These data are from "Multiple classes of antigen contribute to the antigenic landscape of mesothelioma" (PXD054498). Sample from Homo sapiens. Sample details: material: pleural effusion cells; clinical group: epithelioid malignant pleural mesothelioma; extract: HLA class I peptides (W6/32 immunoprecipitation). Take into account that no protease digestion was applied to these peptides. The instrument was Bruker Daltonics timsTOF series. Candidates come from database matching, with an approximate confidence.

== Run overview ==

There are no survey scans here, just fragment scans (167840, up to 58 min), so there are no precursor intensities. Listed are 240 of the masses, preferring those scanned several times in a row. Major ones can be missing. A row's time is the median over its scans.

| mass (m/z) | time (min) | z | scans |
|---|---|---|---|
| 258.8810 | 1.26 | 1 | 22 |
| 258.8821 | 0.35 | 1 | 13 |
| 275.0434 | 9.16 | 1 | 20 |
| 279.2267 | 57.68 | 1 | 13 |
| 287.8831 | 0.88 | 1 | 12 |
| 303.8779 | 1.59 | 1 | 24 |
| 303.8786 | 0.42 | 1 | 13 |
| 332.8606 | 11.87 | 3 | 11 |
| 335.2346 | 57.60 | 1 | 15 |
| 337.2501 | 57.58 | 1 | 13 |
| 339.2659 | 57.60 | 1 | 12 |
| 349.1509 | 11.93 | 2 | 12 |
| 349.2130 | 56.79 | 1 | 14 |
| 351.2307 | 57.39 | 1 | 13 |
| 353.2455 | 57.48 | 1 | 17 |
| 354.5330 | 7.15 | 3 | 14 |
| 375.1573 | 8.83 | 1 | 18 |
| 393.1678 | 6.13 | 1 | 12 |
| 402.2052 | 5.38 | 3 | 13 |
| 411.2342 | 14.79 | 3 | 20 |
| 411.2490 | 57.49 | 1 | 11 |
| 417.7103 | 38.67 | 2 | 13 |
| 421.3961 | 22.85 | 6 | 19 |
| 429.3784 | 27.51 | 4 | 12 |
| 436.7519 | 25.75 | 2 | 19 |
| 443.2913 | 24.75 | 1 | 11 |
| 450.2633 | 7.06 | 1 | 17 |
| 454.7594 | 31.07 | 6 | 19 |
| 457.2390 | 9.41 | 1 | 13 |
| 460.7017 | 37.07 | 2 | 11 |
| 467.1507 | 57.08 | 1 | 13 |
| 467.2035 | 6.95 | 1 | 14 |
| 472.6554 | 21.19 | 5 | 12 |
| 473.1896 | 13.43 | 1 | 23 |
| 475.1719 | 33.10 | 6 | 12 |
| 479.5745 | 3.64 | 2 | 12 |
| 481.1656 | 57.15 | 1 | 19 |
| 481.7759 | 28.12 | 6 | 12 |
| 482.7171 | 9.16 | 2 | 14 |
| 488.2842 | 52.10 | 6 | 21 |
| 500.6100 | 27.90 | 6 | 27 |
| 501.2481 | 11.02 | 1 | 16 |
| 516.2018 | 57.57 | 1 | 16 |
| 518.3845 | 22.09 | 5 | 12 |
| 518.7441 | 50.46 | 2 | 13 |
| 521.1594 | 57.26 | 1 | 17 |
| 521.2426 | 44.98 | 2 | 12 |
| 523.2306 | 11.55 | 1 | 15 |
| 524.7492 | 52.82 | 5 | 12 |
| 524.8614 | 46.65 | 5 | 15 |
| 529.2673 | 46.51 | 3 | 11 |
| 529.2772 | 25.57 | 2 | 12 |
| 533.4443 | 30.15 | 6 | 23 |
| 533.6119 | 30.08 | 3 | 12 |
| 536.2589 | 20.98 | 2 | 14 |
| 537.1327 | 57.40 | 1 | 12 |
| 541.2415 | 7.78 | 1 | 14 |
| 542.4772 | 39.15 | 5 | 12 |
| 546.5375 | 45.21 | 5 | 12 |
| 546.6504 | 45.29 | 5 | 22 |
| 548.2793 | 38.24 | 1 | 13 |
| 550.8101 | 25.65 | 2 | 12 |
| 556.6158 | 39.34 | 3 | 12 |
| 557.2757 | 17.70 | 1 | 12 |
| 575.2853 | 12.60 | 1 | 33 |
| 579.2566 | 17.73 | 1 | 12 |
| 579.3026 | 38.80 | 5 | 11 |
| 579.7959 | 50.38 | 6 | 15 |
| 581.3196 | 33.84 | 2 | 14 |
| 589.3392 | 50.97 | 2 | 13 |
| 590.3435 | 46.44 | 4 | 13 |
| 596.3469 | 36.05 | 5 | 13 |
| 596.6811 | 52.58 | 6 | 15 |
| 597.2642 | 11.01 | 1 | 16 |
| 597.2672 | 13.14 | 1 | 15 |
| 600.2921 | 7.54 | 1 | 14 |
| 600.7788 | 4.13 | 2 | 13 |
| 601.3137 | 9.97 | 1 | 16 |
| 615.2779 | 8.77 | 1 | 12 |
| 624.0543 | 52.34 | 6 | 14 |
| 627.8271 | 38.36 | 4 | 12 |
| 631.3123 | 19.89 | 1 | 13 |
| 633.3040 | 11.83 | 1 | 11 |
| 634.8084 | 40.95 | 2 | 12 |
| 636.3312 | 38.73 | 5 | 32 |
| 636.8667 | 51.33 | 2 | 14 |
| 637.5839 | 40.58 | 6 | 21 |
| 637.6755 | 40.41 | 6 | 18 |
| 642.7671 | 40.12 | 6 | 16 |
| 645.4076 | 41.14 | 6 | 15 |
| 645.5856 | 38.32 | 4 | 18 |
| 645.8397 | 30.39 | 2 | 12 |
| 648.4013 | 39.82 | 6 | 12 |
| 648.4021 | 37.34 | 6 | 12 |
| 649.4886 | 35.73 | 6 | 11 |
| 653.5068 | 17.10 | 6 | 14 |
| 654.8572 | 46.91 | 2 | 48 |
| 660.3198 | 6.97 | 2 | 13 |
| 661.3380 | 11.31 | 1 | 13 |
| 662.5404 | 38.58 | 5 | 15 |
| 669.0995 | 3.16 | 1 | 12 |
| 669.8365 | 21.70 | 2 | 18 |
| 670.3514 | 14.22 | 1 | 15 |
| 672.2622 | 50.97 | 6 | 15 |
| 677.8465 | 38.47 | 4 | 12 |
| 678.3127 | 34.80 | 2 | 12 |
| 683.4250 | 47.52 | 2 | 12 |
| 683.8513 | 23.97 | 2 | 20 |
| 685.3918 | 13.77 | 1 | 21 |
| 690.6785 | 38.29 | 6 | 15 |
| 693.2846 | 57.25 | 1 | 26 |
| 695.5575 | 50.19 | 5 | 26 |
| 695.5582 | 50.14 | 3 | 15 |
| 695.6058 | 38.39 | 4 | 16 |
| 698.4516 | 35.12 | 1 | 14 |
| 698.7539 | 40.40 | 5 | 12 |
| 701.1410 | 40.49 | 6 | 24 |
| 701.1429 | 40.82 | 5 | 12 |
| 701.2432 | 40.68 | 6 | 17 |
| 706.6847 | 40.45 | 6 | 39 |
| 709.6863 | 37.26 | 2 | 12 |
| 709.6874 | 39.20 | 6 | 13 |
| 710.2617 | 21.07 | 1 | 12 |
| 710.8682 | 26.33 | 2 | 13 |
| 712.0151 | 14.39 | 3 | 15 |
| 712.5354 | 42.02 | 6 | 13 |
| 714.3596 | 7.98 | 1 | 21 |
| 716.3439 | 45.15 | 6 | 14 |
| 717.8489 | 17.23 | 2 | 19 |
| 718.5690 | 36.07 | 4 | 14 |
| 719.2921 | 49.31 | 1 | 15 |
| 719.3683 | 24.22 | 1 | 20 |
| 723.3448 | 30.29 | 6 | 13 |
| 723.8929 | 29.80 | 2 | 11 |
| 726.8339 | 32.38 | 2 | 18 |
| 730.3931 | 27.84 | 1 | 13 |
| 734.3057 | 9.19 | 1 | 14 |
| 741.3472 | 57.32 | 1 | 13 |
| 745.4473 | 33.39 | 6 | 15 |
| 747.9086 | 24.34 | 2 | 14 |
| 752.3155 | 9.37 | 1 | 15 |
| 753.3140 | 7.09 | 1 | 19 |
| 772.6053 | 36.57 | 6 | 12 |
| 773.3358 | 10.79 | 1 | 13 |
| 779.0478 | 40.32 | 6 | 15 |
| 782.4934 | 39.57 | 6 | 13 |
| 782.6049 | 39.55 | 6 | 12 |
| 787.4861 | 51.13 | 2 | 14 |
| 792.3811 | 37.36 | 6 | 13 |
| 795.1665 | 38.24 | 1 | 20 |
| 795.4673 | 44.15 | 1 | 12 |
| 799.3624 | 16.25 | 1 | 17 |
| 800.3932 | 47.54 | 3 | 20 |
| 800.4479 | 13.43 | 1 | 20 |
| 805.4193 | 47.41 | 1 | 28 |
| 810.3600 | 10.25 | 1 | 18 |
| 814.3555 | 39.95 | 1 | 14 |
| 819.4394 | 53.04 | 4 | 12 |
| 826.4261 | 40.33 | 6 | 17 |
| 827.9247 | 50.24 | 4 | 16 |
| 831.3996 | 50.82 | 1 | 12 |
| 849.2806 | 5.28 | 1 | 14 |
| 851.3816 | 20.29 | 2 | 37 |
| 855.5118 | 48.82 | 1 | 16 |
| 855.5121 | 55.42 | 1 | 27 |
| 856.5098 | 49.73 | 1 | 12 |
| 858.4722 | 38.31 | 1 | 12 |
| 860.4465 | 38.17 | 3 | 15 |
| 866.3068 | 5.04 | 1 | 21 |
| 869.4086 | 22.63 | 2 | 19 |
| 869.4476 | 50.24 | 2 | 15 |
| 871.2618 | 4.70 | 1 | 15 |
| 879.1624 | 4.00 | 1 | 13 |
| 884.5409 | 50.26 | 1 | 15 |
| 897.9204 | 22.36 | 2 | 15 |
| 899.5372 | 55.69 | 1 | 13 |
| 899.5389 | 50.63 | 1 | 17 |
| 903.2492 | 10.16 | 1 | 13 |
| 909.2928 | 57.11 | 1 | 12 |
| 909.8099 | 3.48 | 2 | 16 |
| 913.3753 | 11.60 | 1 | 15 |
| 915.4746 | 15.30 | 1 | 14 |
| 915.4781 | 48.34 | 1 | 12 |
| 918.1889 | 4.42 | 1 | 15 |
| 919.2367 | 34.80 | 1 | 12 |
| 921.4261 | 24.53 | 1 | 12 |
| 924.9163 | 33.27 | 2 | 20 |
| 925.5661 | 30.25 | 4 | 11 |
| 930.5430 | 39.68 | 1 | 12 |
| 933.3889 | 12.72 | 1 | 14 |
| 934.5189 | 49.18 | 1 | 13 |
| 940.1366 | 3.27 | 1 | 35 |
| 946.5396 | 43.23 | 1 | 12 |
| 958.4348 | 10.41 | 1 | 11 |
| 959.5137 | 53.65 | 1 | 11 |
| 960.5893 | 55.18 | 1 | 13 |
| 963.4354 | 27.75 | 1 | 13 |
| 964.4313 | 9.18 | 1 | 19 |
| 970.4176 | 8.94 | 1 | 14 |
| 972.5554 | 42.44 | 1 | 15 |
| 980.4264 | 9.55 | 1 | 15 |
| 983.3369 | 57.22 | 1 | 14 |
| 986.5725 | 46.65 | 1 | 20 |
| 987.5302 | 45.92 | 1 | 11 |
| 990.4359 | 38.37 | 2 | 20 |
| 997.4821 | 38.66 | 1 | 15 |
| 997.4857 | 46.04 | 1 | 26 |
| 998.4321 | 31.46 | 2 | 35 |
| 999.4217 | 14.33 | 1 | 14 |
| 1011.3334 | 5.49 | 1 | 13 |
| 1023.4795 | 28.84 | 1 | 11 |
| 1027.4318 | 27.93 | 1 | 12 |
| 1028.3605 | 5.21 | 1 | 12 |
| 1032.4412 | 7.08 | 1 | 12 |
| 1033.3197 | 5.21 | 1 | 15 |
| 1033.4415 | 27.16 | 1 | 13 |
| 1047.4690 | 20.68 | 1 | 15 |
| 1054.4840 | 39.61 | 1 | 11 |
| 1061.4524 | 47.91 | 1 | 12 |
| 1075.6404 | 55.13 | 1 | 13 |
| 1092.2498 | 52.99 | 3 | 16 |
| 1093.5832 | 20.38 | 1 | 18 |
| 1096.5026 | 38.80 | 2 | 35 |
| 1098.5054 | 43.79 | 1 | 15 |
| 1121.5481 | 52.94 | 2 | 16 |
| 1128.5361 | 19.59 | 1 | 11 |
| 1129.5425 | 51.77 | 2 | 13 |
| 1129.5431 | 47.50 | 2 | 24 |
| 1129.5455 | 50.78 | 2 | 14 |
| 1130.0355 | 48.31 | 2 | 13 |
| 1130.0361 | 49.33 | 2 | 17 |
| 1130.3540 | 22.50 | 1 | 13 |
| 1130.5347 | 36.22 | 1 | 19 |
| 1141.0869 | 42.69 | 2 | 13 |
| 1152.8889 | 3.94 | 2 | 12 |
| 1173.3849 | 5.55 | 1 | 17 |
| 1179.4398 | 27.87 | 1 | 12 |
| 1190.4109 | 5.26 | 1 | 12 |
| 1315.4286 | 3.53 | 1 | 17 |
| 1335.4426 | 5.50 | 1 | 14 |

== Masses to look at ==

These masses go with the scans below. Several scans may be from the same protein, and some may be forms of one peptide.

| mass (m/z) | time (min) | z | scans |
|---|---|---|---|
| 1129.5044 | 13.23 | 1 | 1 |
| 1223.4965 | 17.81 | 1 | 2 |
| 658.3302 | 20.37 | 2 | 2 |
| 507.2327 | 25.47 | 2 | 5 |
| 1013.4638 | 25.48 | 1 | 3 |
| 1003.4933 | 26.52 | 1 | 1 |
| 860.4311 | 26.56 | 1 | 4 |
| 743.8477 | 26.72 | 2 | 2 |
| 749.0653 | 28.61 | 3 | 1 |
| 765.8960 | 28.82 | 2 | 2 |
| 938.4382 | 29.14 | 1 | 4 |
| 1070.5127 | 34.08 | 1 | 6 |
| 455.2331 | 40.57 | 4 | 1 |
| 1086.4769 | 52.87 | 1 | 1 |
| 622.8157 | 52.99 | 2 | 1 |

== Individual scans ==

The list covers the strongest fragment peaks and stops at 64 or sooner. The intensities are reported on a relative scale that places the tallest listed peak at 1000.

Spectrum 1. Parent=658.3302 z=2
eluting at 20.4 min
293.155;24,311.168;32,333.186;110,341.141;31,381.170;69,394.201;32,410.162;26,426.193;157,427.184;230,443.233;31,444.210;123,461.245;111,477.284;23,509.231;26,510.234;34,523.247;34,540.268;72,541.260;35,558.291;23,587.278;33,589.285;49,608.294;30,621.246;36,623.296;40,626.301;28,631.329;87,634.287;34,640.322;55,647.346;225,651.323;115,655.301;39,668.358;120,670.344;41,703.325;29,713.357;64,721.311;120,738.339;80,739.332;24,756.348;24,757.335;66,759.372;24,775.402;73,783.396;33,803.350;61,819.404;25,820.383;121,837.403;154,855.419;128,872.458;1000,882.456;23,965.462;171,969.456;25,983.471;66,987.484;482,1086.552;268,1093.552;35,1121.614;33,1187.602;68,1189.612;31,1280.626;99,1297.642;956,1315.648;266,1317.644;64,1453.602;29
Fragment assignments:
- y2 +KW, 333.186
- y3 +Q, 461.245
- y5 +SV, 647.346
- y6 +Q, 775.402
- y7 +P, 872.458
- y8 +D, 987.484
- y9 +V, 1086.552
- y10 +T, 1187.602
- b4, 444.210
- b5 +P, 541.260
- b7 +QS, 756.348
- b8 +V, 855.419
- b9 +Q, 983.471
- y3-H2O, 443.233
- b3-H2O, 311.168
- b4-H2O, 426.193
- b4-NH3, 427.184
- b5-H2O, 523.247
- b7-H2O, 738.339
- b7-NH3, 739.332
- b8-H2O, 837.403
- b9-H2O, 965.462
- b10-H2O, 1093.552
- precursor, 1315.648
- DPQ internal, 341.141
- PQSVQ internal, 540.268
Candidate peptides:
#1 QTVDPQSVQKW (confidence 99%)
Protein: Mediator of RNA polymerase II transcription subunit 13 (MED13, Q9UHV7)

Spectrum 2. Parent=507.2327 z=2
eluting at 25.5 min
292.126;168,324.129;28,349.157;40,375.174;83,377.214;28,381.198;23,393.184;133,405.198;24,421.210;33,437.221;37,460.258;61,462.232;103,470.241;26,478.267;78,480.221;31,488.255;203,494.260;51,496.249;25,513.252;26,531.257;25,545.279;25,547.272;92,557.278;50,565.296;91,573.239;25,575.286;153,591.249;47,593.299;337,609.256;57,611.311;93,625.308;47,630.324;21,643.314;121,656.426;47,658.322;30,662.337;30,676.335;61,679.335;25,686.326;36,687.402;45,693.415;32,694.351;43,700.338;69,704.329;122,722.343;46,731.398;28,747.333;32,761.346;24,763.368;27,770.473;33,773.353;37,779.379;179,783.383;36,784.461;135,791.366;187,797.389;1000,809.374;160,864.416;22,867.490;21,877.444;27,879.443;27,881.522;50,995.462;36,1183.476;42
Fragment assignments:
- y2 +SW, 292.126
- y5 +HTL, 643.314
- y6 +G, 700.338
- y7 +P, 797.389
- b6, 609.256
- b7 +L, 722.343
- b8 +S, 809.374
- y4-H2O, 488.255
- y5-H2O, 625.308
- y7-H2O, 779.379
- b6-H2O, 591.249
- b7-H2O, 704.329
- b8-H2O, 791.366
- a7, 694.351
- TPGH internal, 393.184
- PGHTLS internal, 593.299
Candidate peptides:
#1 DTPGHTLSW (confidence 99%)
Protein: Beta-hexosaminidase subunit beta (HEXB, P07686) (or a close relative)

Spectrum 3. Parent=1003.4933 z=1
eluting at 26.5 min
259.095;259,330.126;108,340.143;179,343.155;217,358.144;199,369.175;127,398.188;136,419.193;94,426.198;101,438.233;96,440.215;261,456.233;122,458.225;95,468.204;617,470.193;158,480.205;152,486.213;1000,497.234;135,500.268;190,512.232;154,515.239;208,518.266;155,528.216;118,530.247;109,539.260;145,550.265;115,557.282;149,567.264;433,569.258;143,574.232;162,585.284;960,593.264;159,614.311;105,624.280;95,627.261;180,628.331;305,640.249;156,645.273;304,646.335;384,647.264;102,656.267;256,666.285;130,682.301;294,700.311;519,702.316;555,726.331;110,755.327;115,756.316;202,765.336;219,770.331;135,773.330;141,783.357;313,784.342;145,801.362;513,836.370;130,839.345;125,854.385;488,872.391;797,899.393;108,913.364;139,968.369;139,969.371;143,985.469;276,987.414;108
Fragment assignments:
- y5, 518.266
- y6 +Q, 646.335
- b2 +EE, 259.095
- b4 +VQ, 486.213
- b5 +V, 585.284
- b6 +D, 700.311
- b7 +T, 801.362
- b8 +A, 872.391
- y5-H2O, 500.268
- y6-H2O, 628.331
- b4-H2O, 468.204
- b5-H2O, 567.264
- b6-H2O, 682.301
- b7-H2O, 783.357
- b7-NH3, 784.342
- b8-H2O, 854.385
- a4, 458.225
- a5, 557.282
- precursor-H2O, 985.469
- QVD internal, 343.155
Candidate peptides:
#1 EEVQVDTAL (confidence 99%)
Protein: Dysbindin (DTNBP1, Q96EV8)

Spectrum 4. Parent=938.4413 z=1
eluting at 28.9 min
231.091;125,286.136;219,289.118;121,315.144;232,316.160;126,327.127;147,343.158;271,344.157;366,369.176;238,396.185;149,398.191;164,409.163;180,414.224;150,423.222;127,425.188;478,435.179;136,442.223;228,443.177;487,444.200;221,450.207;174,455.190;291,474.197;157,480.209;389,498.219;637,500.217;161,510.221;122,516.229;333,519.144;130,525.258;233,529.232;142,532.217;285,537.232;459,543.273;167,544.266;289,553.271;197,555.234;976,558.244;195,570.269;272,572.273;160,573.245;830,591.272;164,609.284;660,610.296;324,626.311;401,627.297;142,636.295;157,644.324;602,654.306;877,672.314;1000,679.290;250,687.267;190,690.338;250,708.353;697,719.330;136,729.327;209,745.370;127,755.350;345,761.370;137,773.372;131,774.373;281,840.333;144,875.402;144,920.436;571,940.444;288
Fragment assignments:
- y4, 423.222
- y6 +GE, 609.284
- y7 +V, 708.353
- b2 +TE, 231.091
- b5 +VGE, 516.229
- b6 +G, 573.245
- b7 +V, 672.314
- b8 +T, 773.372
- y6-H2O, 591.272
- y7-H2O, 690.338
- b4-H2O, 369.176
- b5-H2O, 498.219
- b6-H2O, 555.234
- b7-H2O, 654.306
- b8-H2O, 755.350
- a7, 644.324
- a8, 745.370
- precursor-H2O, 920.436
- EVG internal, 286.136
- VGEG internal, 343.158
- y6+i, 610.296
Candidate peptides:
#1 TEVGEGVTF (confidence 99%)
Protein: Importin-11 (IPO11, Q9UI26)

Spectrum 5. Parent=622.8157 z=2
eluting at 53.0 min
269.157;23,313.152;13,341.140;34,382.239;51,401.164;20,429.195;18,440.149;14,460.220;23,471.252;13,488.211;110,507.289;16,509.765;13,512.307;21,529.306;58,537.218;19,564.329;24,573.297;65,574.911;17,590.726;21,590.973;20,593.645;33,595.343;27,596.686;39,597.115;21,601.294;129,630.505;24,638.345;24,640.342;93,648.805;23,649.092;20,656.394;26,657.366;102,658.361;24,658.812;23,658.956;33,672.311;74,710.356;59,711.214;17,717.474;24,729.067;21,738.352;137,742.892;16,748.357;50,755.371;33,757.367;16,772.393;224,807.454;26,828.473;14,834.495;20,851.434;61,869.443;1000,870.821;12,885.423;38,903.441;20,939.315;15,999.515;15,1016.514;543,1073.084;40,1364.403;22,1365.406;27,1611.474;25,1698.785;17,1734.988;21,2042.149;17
Fragment assignments:
- y2 +HL, 269.157
- y3 +I, 382.239
- y4 +F, 529.306
- y5 +Q, 657.366
- y6 +D, 772.393
- y7 +P, 869.443
- y8 +F, 1016.514
- y5-NH3, 640.342
- y6-NH3, 755.371
- y7-H2O, 851.434
- PDQ internal, 341.140
- FPDQ internal, 488.211
- PDQFI internal, 601.294
- PDQFIH internal, 738.352
- y5+i, 658.361
Candidate peptides:
#1 EVFPDQFIHL (confidence 99%)
Protein: Beta-hexosaminidase subunit beta (HEXB, P07686)

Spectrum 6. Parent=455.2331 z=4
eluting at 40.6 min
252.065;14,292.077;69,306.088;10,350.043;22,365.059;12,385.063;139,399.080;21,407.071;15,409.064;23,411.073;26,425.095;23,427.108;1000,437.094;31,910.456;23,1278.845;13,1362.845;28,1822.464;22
Fragment assignments: none
Candidate peptides: not identified

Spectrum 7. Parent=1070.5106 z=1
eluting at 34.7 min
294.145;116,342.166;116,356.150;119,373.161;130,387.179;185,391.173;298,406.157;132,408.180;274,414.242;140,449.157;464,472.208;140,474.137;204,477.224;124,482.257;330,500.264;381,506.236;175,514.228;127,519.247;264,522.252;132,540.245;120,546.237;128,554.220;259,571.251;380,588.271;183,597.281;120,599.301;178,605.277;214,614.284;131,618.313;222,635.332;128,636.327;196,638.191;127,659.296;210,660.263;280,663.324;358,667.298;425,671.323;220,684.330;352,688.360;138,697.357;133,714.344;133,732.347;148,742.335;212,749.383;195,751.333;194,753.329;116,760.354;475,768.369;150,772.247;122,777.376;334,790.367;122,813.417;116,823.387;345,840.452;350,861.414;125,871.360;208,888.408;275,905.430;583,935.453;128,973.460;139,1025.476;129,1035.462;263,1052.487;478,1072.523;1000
Fragment assignments:
- y2 +QF, 294.145
- y3 +N, 408.180
- y4 +Y, 571.251
- y5 +L, 684.330
- y7 +GV, 840.452
- b4, 387.179
- b5 +L, 500.264
- b6 +Y, 663.324
- b7 +N, 777.376
- b8 +Q, 905.430
- y4-NH3, 554.220
- y5-NH3, 667.298
- y7-NH3, 823.387
- b5-H2O, 482.257
- b7-NH3, 760.354
- b8-NH3, 888.408
- a6, 635.332
- a7, 749.383
- precursor-H2O, 1052.487
- LYNQ internal, 519.247
Candidate peptides:
#1 TEGVLYNQF (confidence 85%)
#2 ASVEIYNKM(+15.99) (confidence 10%)
Protein: General transcription factor IIH subunit 4 (GTF2H4, Q92759)

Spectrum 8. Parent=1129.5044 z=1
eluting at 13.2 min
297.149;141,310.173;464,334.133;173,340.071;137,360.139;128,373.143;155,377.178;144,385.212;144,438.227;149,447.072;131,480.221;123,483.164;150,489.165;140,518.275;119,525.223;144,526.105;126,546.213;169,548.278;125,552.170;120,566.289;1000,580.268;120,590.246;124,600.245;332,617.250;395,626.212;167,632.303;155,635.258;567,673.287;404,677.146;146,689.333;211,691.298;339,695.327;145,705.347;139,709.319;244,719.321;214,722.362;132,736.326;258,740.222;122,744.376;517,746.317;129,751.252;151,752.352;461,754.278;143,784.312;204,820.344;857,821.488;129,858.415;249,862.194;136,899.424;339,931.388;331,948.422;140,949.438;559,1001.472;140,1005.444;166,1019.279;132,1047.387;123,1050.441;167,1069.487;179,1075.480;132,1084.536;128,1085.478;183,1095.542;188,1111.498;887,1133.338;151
Fragment assignments:
- y2 +KY, 310.173
- y3 +Q, 438.227
- y5 +AG, 566.289
- y6 +E, 695.327
- y7 +G, 752.352
- y8 +F, 899.424
- b6, 635.258
- b8 +GQ, 820.344
- b9 +K, 948.422
- b5-H2O, 546.213
- b6-H2O, 617.250
- b9-NH3, 931.388
- precursor-H2O, 1111.498
- FGE internal, 334.133
- AGQK internal, 385.212
Candidate peptides:
#1 ETFGEAGQKY (confidence 99%)
Protein: Mediator of RNA polymerase II transcription subunit 13 (MED13, Q9UHV7)

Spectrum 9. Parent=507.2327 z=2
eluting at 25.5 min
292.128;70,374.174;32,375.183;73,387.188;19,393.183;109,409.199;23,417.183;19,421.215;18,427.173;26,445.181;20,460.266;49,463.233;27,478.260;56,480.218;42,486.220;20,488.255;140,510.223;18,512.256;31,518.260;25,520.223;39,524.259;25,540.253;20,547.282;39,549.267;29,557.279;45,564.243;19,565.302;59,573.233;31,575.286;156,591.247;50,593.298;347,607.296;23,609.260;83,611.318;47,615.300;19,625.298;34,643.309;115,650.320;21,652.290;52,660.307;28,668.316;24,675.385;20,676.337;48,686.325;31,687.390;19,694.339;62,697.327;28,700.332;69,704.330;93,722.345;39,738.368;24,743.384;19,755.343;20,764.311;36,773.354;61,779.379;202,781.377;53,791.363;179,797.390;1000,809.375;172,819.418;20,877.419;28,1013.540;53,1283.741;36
Same precursor as scan 2 and at about the same time. Recurring here: scan 2's b6, b7, b8, y2, y6 and y7.
Fragment assignments:
- y2 +SW, 292.128
- y6, 700.332
- y7 +P, 797.390
- b6, 609.260
- b7 +L, 722.345
- b8 +S, 809.375
- y4-H2O, 488.255
- y7-H2O, 779.379
- b6-H2O, 591.247
- b7-H2O, 704.330
- b8-H2O, 791.363
- a7, 694.339
- a8, 781.377
- TPGH internal, 393.183
- PGHTLS internal, 593.298
Candidate peptides:
#1 DTPGHTLSW (confidence 99%)
Protein: Beta-hexosaminidase subunit beta (HEXB, P07686) (or a close relative)

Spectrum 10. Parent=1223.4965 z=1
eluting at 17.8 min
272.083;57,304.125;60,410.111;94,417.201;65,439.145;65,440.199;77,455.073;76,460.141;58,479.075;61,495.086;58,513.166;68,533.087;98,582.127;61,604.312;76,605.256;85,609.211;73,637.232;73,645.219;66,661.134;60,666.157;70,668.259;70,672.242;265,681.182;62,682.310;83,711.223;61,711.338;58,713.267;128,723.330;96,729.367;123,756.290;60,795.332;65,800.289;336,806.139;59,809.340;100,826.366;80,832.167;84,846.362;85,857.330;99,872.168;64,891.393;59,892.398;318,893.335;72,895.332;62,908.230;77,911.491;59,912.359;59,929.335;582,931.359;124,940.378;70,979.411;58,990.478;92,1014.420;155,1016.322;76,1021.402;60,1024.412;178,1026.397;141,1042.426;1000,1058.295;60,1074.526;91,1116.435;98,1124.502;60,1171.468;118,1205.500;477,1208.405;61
Fragment assignments:
- y6, 795.332
- y7 +P, 892.398
- b6, 672.242
- b7 +Q, 800.289
- b8 +E, 929.335
- b9 +L, 1042.426
- b9-H2O, 1024.412
- a9, 1014.420
- precursor-H2O, 1205.500
Candidate peptides:
#1 SEDPNEQELY (confidence 99%)
Protein: TBC1 domain family member 9 (TBC1D9, Q6ZT07)

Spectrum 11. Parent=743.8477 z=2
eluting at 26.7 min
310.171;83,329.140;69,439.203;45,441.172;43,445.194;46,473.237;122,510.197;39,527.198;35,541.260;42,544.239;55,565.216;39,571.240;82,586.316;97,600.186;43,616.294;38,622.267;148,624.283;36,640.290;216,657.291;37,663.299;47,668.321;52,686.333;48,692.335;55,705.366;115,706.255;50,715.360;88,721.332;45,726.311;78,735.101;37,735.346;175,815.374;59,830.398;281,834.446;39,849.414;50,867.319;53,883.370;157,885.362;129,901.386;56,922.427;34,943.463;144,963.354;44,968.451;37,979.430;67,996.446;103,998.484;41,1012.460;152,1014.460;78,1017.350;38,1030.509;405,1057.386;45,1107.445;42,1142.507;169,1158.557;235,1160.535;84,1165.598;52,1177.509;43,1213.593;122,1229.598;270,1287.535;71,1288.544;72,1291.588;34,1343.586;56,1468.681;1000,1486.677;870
Fragment assignments:
- y2 +KY, 310.171
- y3 +Y, 473.237
- y4 +I, 586.316
- y5 +E, 715.360
- y6 +D, 830.398
- y7 +I, 943.463
- y8 +S, 1030.509
- y9 +Q, 1158.557
- y10 +A, 1229.598
- b3 +QEA, 329.140
- b5 +QS, 544.239
- b8 +IDE, 901.386
- b9 +I, 1014.460
- b10 +Y, 1177.509
- y8-H2O, 1012.460
- b4-H2O, 439.203
- b5-NH3, 527.198
- b6-NH3, 640.290
- b8-H2O, 883.370
- b9-H2O, 996.446
- b10-NH3, 1160.535
- precursor-NH3²⁺, 735.346
- precursor, 1486.677
- SIDE internal, 445.194
Candidate peptides:
#1 QEAQSIDEIYKY (confidence 99%)
Protein: COP9 signalosome complex subunit 5 (COPS5, Q92905)

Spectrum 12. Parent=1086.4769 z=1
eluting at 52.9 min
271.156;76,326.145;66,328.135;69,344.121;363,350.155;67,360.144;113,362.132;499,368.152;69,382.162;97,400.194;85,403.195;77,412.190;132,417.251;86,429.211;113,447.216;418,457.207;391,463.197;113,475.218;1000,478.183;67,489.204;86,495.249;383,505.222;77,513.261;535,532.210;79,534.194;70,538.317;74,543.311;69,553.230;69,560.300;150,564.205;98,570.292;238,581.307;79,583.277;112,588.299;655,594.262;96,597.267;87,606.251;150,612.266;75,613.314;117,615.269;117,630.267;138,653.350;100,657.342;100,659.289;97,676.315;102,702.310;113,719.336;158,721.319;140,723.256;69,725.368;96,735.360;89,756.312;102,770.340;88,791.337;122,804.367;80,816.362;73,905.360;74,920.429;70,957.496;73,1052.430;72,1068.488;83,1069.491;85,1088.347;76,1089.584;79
Fragment assignments:
- y3 +DSF, 368.152
- y5 +IM, 612.266
- y6 +I, 725.368
- b3 +ETM, 362.132
- b4 +I, 475.218
- b5 +I, 588.299
- b6 +M, 719.336
- y5-H2O, 594.262
- b4-H2O, 457.207
- b5-H2O, 570.292
- b7-H2O, 816.362
- a4, 447.216
- a5, 560.300
- precursor-H2O, 1068.488
- precursor-H2O+i, 1069.491
Candidate peptides:
#1 ETMIIMDSF (confidence 99%)
Protein: COP9 signalosome complex subunit 5 (COPS5, Q92905)

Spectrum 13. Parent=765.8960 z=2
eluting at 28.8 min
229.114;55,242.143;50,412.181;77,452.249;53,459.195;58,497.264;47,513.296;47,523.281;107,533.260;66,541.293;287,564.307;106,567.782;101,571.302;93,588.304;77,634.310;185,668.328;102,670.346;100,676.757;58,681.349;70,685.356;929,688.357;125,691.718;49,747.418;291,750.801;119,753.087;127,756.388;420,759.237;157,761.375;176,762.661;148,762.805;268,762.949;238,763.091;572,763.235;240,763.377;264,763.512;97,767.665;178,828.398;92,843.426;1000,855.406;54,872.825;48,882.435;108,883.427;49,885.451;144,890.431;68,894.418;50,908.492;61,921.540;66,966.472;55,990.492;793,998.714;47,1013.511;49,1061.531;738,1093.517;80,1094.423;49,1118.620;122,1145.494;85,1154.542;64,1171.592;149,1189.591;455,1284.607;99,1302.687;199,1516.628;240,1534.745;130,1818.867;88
Fragment assignments:
- y5, 588.304
- y6 +P, 685.356
- y7 +A, 756.388
- y8 +S, 843.426
- y9 +F, 990.492
- y10 +A, 1061.531
- y11 +Q, 1189.591
- y12 +I, 1302.687
- b2 +EV, 229.114
- b5 +IQA, 541.293
- b6 +F, 688.357
- y6-NH3, 668.328
- y11-H2O, 1171.592
- b4-H2O, 452.249
- b5-H2O, 523.281
- b6-H2O, 670.346
- a5, 513.296
- IQ internal, 242.143
- APEN internal, 412.181
Candidate peptides:
#1 EVIQAFSAPENAVR (confidence 99%)
Protein: Protein C10 (C12orf57, Q99622)

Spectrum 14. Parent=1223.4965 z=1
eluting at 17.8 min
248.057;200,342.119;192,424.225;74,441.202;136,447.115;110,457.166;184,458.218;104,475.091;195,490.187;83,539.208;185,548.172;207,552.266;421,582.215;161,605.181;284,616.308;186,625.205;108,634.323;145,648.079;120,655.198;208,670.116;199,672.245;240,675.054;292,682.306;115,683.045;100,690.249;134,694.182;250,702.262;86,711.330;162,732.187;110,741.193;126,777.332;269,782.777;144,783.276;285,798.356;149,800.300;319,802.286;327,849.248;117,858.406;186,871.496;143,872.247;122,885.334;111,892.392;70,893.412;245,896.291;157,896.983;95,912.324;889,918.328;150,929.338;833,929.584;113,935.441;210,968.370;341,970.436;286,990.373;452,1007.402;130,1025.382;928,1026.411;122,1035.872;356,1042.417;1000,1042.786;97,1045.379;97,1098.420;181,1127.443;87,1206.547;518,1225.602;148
Same precursor as scan 10 and at about the same time. Recurring here: that scan's b6, b7, b8, b9 and y7.
Fragment assignments:
- y4, 552.266
- y7 +PNE, 892.392
- y8 +D, 1007.402
- b6, 672.245
- b7 +Q, 800.300
- b8 +E, 929.338
- b9 +L, 1042.417
- y6-H2O, 777.332
- y8-NH3, 990.373
- b6-NH3, 655.198
- b7-NH3, 783.276
- b8-NH3, 912.324
- b9-NH3, 1025.382
- PNEQEL internal, 711.330
Candidate peptides:
#1 SEDPNEQELY (confidence 99%)
Protein: TBC1 domain family member 9 (TBC1D9, Q6ZT07)

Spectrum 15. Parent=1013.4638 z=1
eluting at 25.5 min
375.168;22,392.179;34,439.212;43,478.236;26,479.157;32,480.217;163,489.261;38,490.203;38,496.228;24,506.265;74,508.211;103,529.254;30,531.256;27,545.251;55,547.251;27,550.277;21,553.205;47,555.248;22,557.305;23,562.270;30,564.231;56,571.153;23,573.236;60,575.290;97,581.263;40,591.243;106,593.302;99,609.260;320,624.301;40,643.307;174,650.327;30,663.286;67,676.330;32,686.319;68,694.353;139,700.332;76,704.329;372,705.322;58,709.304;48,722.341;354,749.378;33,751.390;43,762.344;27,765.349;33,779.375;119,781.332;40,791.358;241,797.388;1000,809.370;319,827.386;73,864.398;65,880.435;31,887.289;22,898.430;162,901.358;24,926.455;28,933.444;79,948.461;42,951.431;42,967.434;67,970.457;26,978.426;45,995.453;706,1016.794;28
Same neutral mass as scan 2, at another charge and at about the same time. The peaks in common include that scan's b6, b7, b8, y5, y6 and y7.
Fragment assignments:
- y4, 506.265
- y5 +H, 643.307
- y6 +G, 700.332
- y7 +P, 797.388
- y8 +T, 898.430
- b5, 508.211
- b6 +T, 609.260
- b7 +L, 722.341
- b8 +S, 809.370
- y7-H2O, 779.375
- y8-H2O, 880.435
- b5-H2O, 490.203
- b6-H2O, 591.243
- b7-H2O, 704.329
- b8-H2O, 791.358
- a5, 480.217
- a6, 581.263
- a7, 694.353
- precursor-H2O, 995.453
- PGHTLS internal, 593.302
- b7-H2O+i, 705.322
Candidate peptides:
#1 DTPGHTLSW (confidence 99%)
Protein: Beta-hexosaminidase subunit beta (HEXB, P07686) (or a close relative)

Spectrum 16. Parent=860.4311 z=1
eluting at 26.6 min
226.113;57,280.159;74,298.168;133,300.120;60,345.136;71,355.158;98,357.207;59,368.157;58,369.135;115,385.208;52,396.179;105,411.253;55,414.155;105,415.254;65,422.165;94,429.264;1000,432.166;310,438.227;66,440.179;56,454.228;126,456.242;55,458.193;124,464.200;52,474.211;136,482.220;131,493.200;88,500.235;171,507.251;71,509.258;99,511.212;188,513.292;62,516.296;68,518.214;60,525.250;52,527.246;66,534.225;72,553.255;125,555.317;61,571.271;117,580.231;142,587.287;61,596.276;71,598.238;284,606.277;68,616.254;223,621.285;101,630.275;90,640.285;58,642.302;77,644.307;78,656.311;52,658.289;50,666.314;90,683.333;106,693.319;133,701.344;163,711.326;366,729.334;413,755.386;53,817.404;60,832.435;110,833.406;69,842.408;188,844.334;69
Fragment assignments:
- y4, 429.264
- y5 +S, 516.296
- b4, 345.136
- b5 +S, 432.166
- b7 +PS, 616.254
- b8 +I, 729.334
- y4-H2O, 411.253
- y8-H2O, 755.386
- b5-H2O, 414.155
- b6-H2O, 511.212
- b7-H2O, 598.238
- b8-H2O, 711.326
- a8, 701.344
- precursor-H2O, 842.408
- PSI-H2O internal, 280.159
- PSI internal, 298.168
- DSP internal, 300.120
- SPSI internal, 385.208
Candidate peptides:
#1 SAADSPSIL (confidence 95%)
Protein: Mediator of RNA polymerase II transcription subunit 13 (MED13, Q9UHV7) (or a close relative)

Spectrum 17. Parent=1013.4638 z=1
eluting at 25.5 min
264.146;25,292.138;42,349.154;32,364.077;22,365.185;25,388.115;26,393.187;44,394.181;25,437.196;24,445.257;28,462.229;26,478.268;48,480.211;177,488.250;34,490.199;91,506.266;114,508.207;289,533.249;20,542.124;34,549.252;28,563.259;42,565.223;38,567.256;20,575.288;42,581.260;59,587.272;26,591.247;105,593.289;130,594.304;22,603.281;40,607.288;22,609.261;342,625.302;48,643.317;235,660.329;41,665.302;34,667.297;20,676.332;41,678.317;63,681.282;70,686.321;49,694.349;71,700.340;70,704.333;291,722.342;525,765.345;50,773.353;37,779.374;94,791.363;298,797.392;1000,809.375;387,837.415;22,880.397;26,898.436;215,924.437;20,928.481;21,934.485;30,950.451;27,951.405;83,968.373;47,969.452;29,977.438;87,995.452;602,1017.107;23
Same precursor as scan 15 and at about the same time. Shared peaks include scan 15's b6, b7, b8, y4, y5, y6, y7 and y8.
Fragment assignments:
- y4, 506.266
- y5 +H, 643.317
- y6 +G, 700.340
- y7 +P, 797.392
- y8 +T, 898.436
- b5, 508.207
- b6 +T, 609.261
- b7 +L, 722.342
- b8 +S, 809.375
- y4-H2O, 488.250
- y5-H2O, 625.302
- y7-H2O, 779.374
- b5-H2O, 490.199
- b6-H2O, 591.247
- b7-H2O, 704.333
- b8-H2O, 791.363
- a5, 480.211
- a6, 581.260
- a7, 694.349
- precursor-H2O, 995.452
- PGH internal, 292.138
- TPGH internal, 393.187
Candidate peptides:
#1 DTPGHTLSW (confidence 99%)
Protein: Beta-hexosaminidase subunit beta (HEXB, P07686) (or a close relative)

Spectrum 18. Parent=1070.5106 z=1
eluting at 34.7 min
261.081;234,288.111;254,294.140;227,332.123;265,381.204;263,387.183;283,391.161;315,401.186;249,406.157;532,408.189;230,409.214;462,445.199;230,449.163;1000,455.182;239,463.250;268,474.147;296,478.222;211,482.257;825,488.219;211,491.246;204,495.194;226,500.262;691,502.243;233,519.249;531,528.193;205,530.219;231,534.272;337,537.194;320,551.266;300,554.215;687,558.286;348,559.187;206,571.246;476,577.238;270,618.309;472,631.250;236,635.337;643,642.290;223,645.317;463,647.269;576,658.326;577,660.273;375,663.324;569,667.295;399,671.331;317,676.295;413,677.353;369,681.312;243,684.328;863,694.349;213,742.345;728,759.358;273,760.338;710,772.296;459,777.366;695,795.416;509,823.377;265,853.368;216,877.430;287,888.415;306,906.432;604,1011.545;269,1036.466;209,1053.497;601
Same precursor as scan 7 and at about the same time. Recurring here: that scan's b4, b5, b6, b7, y2, y3, y4 and y5.
Fragment assignments:
- y2 +QF, 294.140
- y3 +N, 408.189
- y4 +Y, 571.246
- y5 +L, 684.328
- b3 +TEG, 288.111
- b4 +V, 387.183
- b5 +L, 500.262
- b6 +Y, 663.324
- b7 +N, 777.366
- y4-NH3, 554.215
- y5-NH3, 667.295
- y7-NH3, 823.377
- b5-H2O, 482.257
- b6-H2O, 645.317
- b7-H2O, 759.358
- b7-NH3, 760.338
- b8-NH3, 888.415
- a6, 635.337
- precursor-NH3, 1053.497
- LYNQ internal, 519.249
Candidate peptides:
#1 TEGVLYNQF (confidence 95%)
Protein: General transcription factor IIH subunit 4 (GTF2H4, Q92759)

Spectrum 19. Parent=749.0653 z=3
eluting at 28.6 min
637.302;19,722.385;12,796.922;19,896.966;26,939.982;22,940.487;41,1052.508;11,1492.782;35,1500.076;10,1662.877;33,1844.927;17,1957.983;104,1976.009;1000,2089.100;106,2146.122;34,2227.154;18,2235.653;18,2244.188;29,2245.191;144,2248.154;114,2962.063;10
Fragment assignments:
- y13, 1492.782
- y15 +AV, 1662.877
- y17²⁺ +SE, 939.982
- y18 +P, 1976.009
- y19 +L, 2089.100
- y20 +G, 2146.122
- y18-H2O, 1957.983
- precursor, 2245.191
- y17²⁺+i, 940.487
Candidate peptides:
#1 VGLPSEAVNMVSSQTKTVRKN (confidence 90%)
Protein: Overexpressed in colon carcinoma 1 protein (OCC1, Q8TAD7)

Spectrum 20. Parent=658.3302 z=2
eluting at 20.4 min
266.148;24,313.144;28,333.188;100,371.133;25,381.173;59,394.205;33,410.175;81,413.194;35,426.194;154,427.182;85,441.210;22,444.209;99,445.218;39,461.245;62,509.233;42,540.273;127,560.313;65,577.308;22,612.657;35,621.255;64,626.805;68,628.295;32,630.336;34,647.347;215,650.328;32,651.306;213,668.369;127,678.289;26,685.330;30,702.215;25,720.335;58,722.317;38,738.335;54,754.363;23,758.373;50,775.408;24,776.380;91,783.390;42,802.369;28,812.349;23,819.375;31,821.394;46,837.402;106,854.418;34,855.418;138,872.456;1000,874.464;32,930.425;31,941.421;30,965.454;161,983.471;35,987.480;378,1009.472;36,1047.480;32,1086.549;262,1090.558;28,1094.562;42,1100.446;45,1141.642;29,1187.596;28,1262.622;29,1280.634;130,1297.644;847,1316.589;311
Same precursor as scan 1 and at about the same time. Recurring here: that scan's y2, y3, y5, y6, y7, y8, y9 and y10.
Fragment assignments:
- y2 +KW, 333.188
- y3 +Q, 461.245
- y4 +V, 560.313
- y5 +S, 647.347
- y6 +Q, 775.408
- y7 +P, 872.456
- y8 +D, 987.480
- y9 +V, 1086.549
- y10 +T, 1187.596
- b4, 444.209
- b8, 855.418
- b9 +Q, 983.471
- y6-NH3, 758.373
- b4-H2O, 426.194
- b4-NH3, 427.182
- b6-H2O, 651.306
- b7-H2O, 738.335
- b8-H2O, 837.402
- b9-H2O, 965.454
- PQS internal, 313.144
- TVDP internal, 413.194
- PQSVQ internal, 540.273
- PQSVQK internal, 668.369
- b4+i, 445.218
Candidate peptides:
#1 QTVDPQSVQKW (confidence 99%)
Protein: Mediator of RNA polymerase II transcription subunit 13 (MED13, Q9UHV7)

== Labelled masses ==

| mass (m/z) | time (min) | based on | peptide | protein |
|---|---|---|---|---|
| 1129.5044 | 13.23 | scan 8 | ETFGEAGQKY | MED13 |
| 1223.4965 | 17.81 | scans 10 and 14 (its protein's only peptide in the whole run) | SEDPNEQELY | TBC1D9 (rests on one peptide) |
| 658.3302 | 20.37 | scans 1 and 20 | QTVDPQSVQKW | MED13 |
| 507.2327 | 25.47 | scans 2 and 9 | DTPGHTLSW | HEXB (or a close relative) |
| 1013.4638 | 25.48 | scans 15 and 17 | DTPGHTLSW | HEXB (or a close relative) |
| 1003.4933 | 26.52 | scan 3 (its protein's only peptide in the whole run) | EEVQVDTAL | DTNBP1 (rests on one peptide) |
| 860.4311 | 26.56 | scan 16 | SAADSPSIL | MED13 (or a close relative) |
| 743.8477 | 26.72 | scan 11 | QEAQSIDEIYKY | COPS5 |
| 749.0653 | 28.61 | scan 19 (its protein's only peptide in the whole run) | VGLPSEAVNMVSSQTKTVRKN | OCC1 (rests on one peptide) |
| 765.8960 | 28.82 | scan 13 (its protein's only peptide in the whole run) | EVIQAFSAPENAVR | C12orf57 (rests on one peptide) |
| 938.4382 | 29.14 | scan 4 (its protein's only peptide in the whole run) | TEVGEGVTF | IPO11 (rests on one peptide) |
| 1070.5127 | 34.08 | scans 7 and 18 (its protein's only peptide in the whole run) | TEGVLYNQF | GTF2H4 (rests on one peptide) |
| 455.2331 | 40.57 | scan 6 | unlabelled | - |
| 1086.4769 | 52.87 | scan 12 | ETMIIMDSF | COPS5 |
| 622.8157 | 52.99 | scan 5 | EVFPDQFIHL | HEXB |

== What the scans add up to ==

- Scans 1, 8, 16 and 20: 3 peptides of Mediator of RNA polymerase II transcription subunit 13 (MED13, Q9UHV7). These scans cover residues 335-345, 1778-1787 and 1902-1910 of its 2174 residues. 1 of the peptides could also come from a close relative.
- Scans 2, 5, 9, 15 and 17: 2 peptides of Beta-hexosaminidase subunit beta (HEXB, P07686). These scans cover residues 290-298 and 342-351 of its 556 residues. 1 of the peptides could also come from a close relative.
- Scans 11 and 12: 2 peptides of COP9 signalosome complex subunit 5 (COPS5, Q92905). These scans cover residues 20-31 and 88-96 of its 334 residues.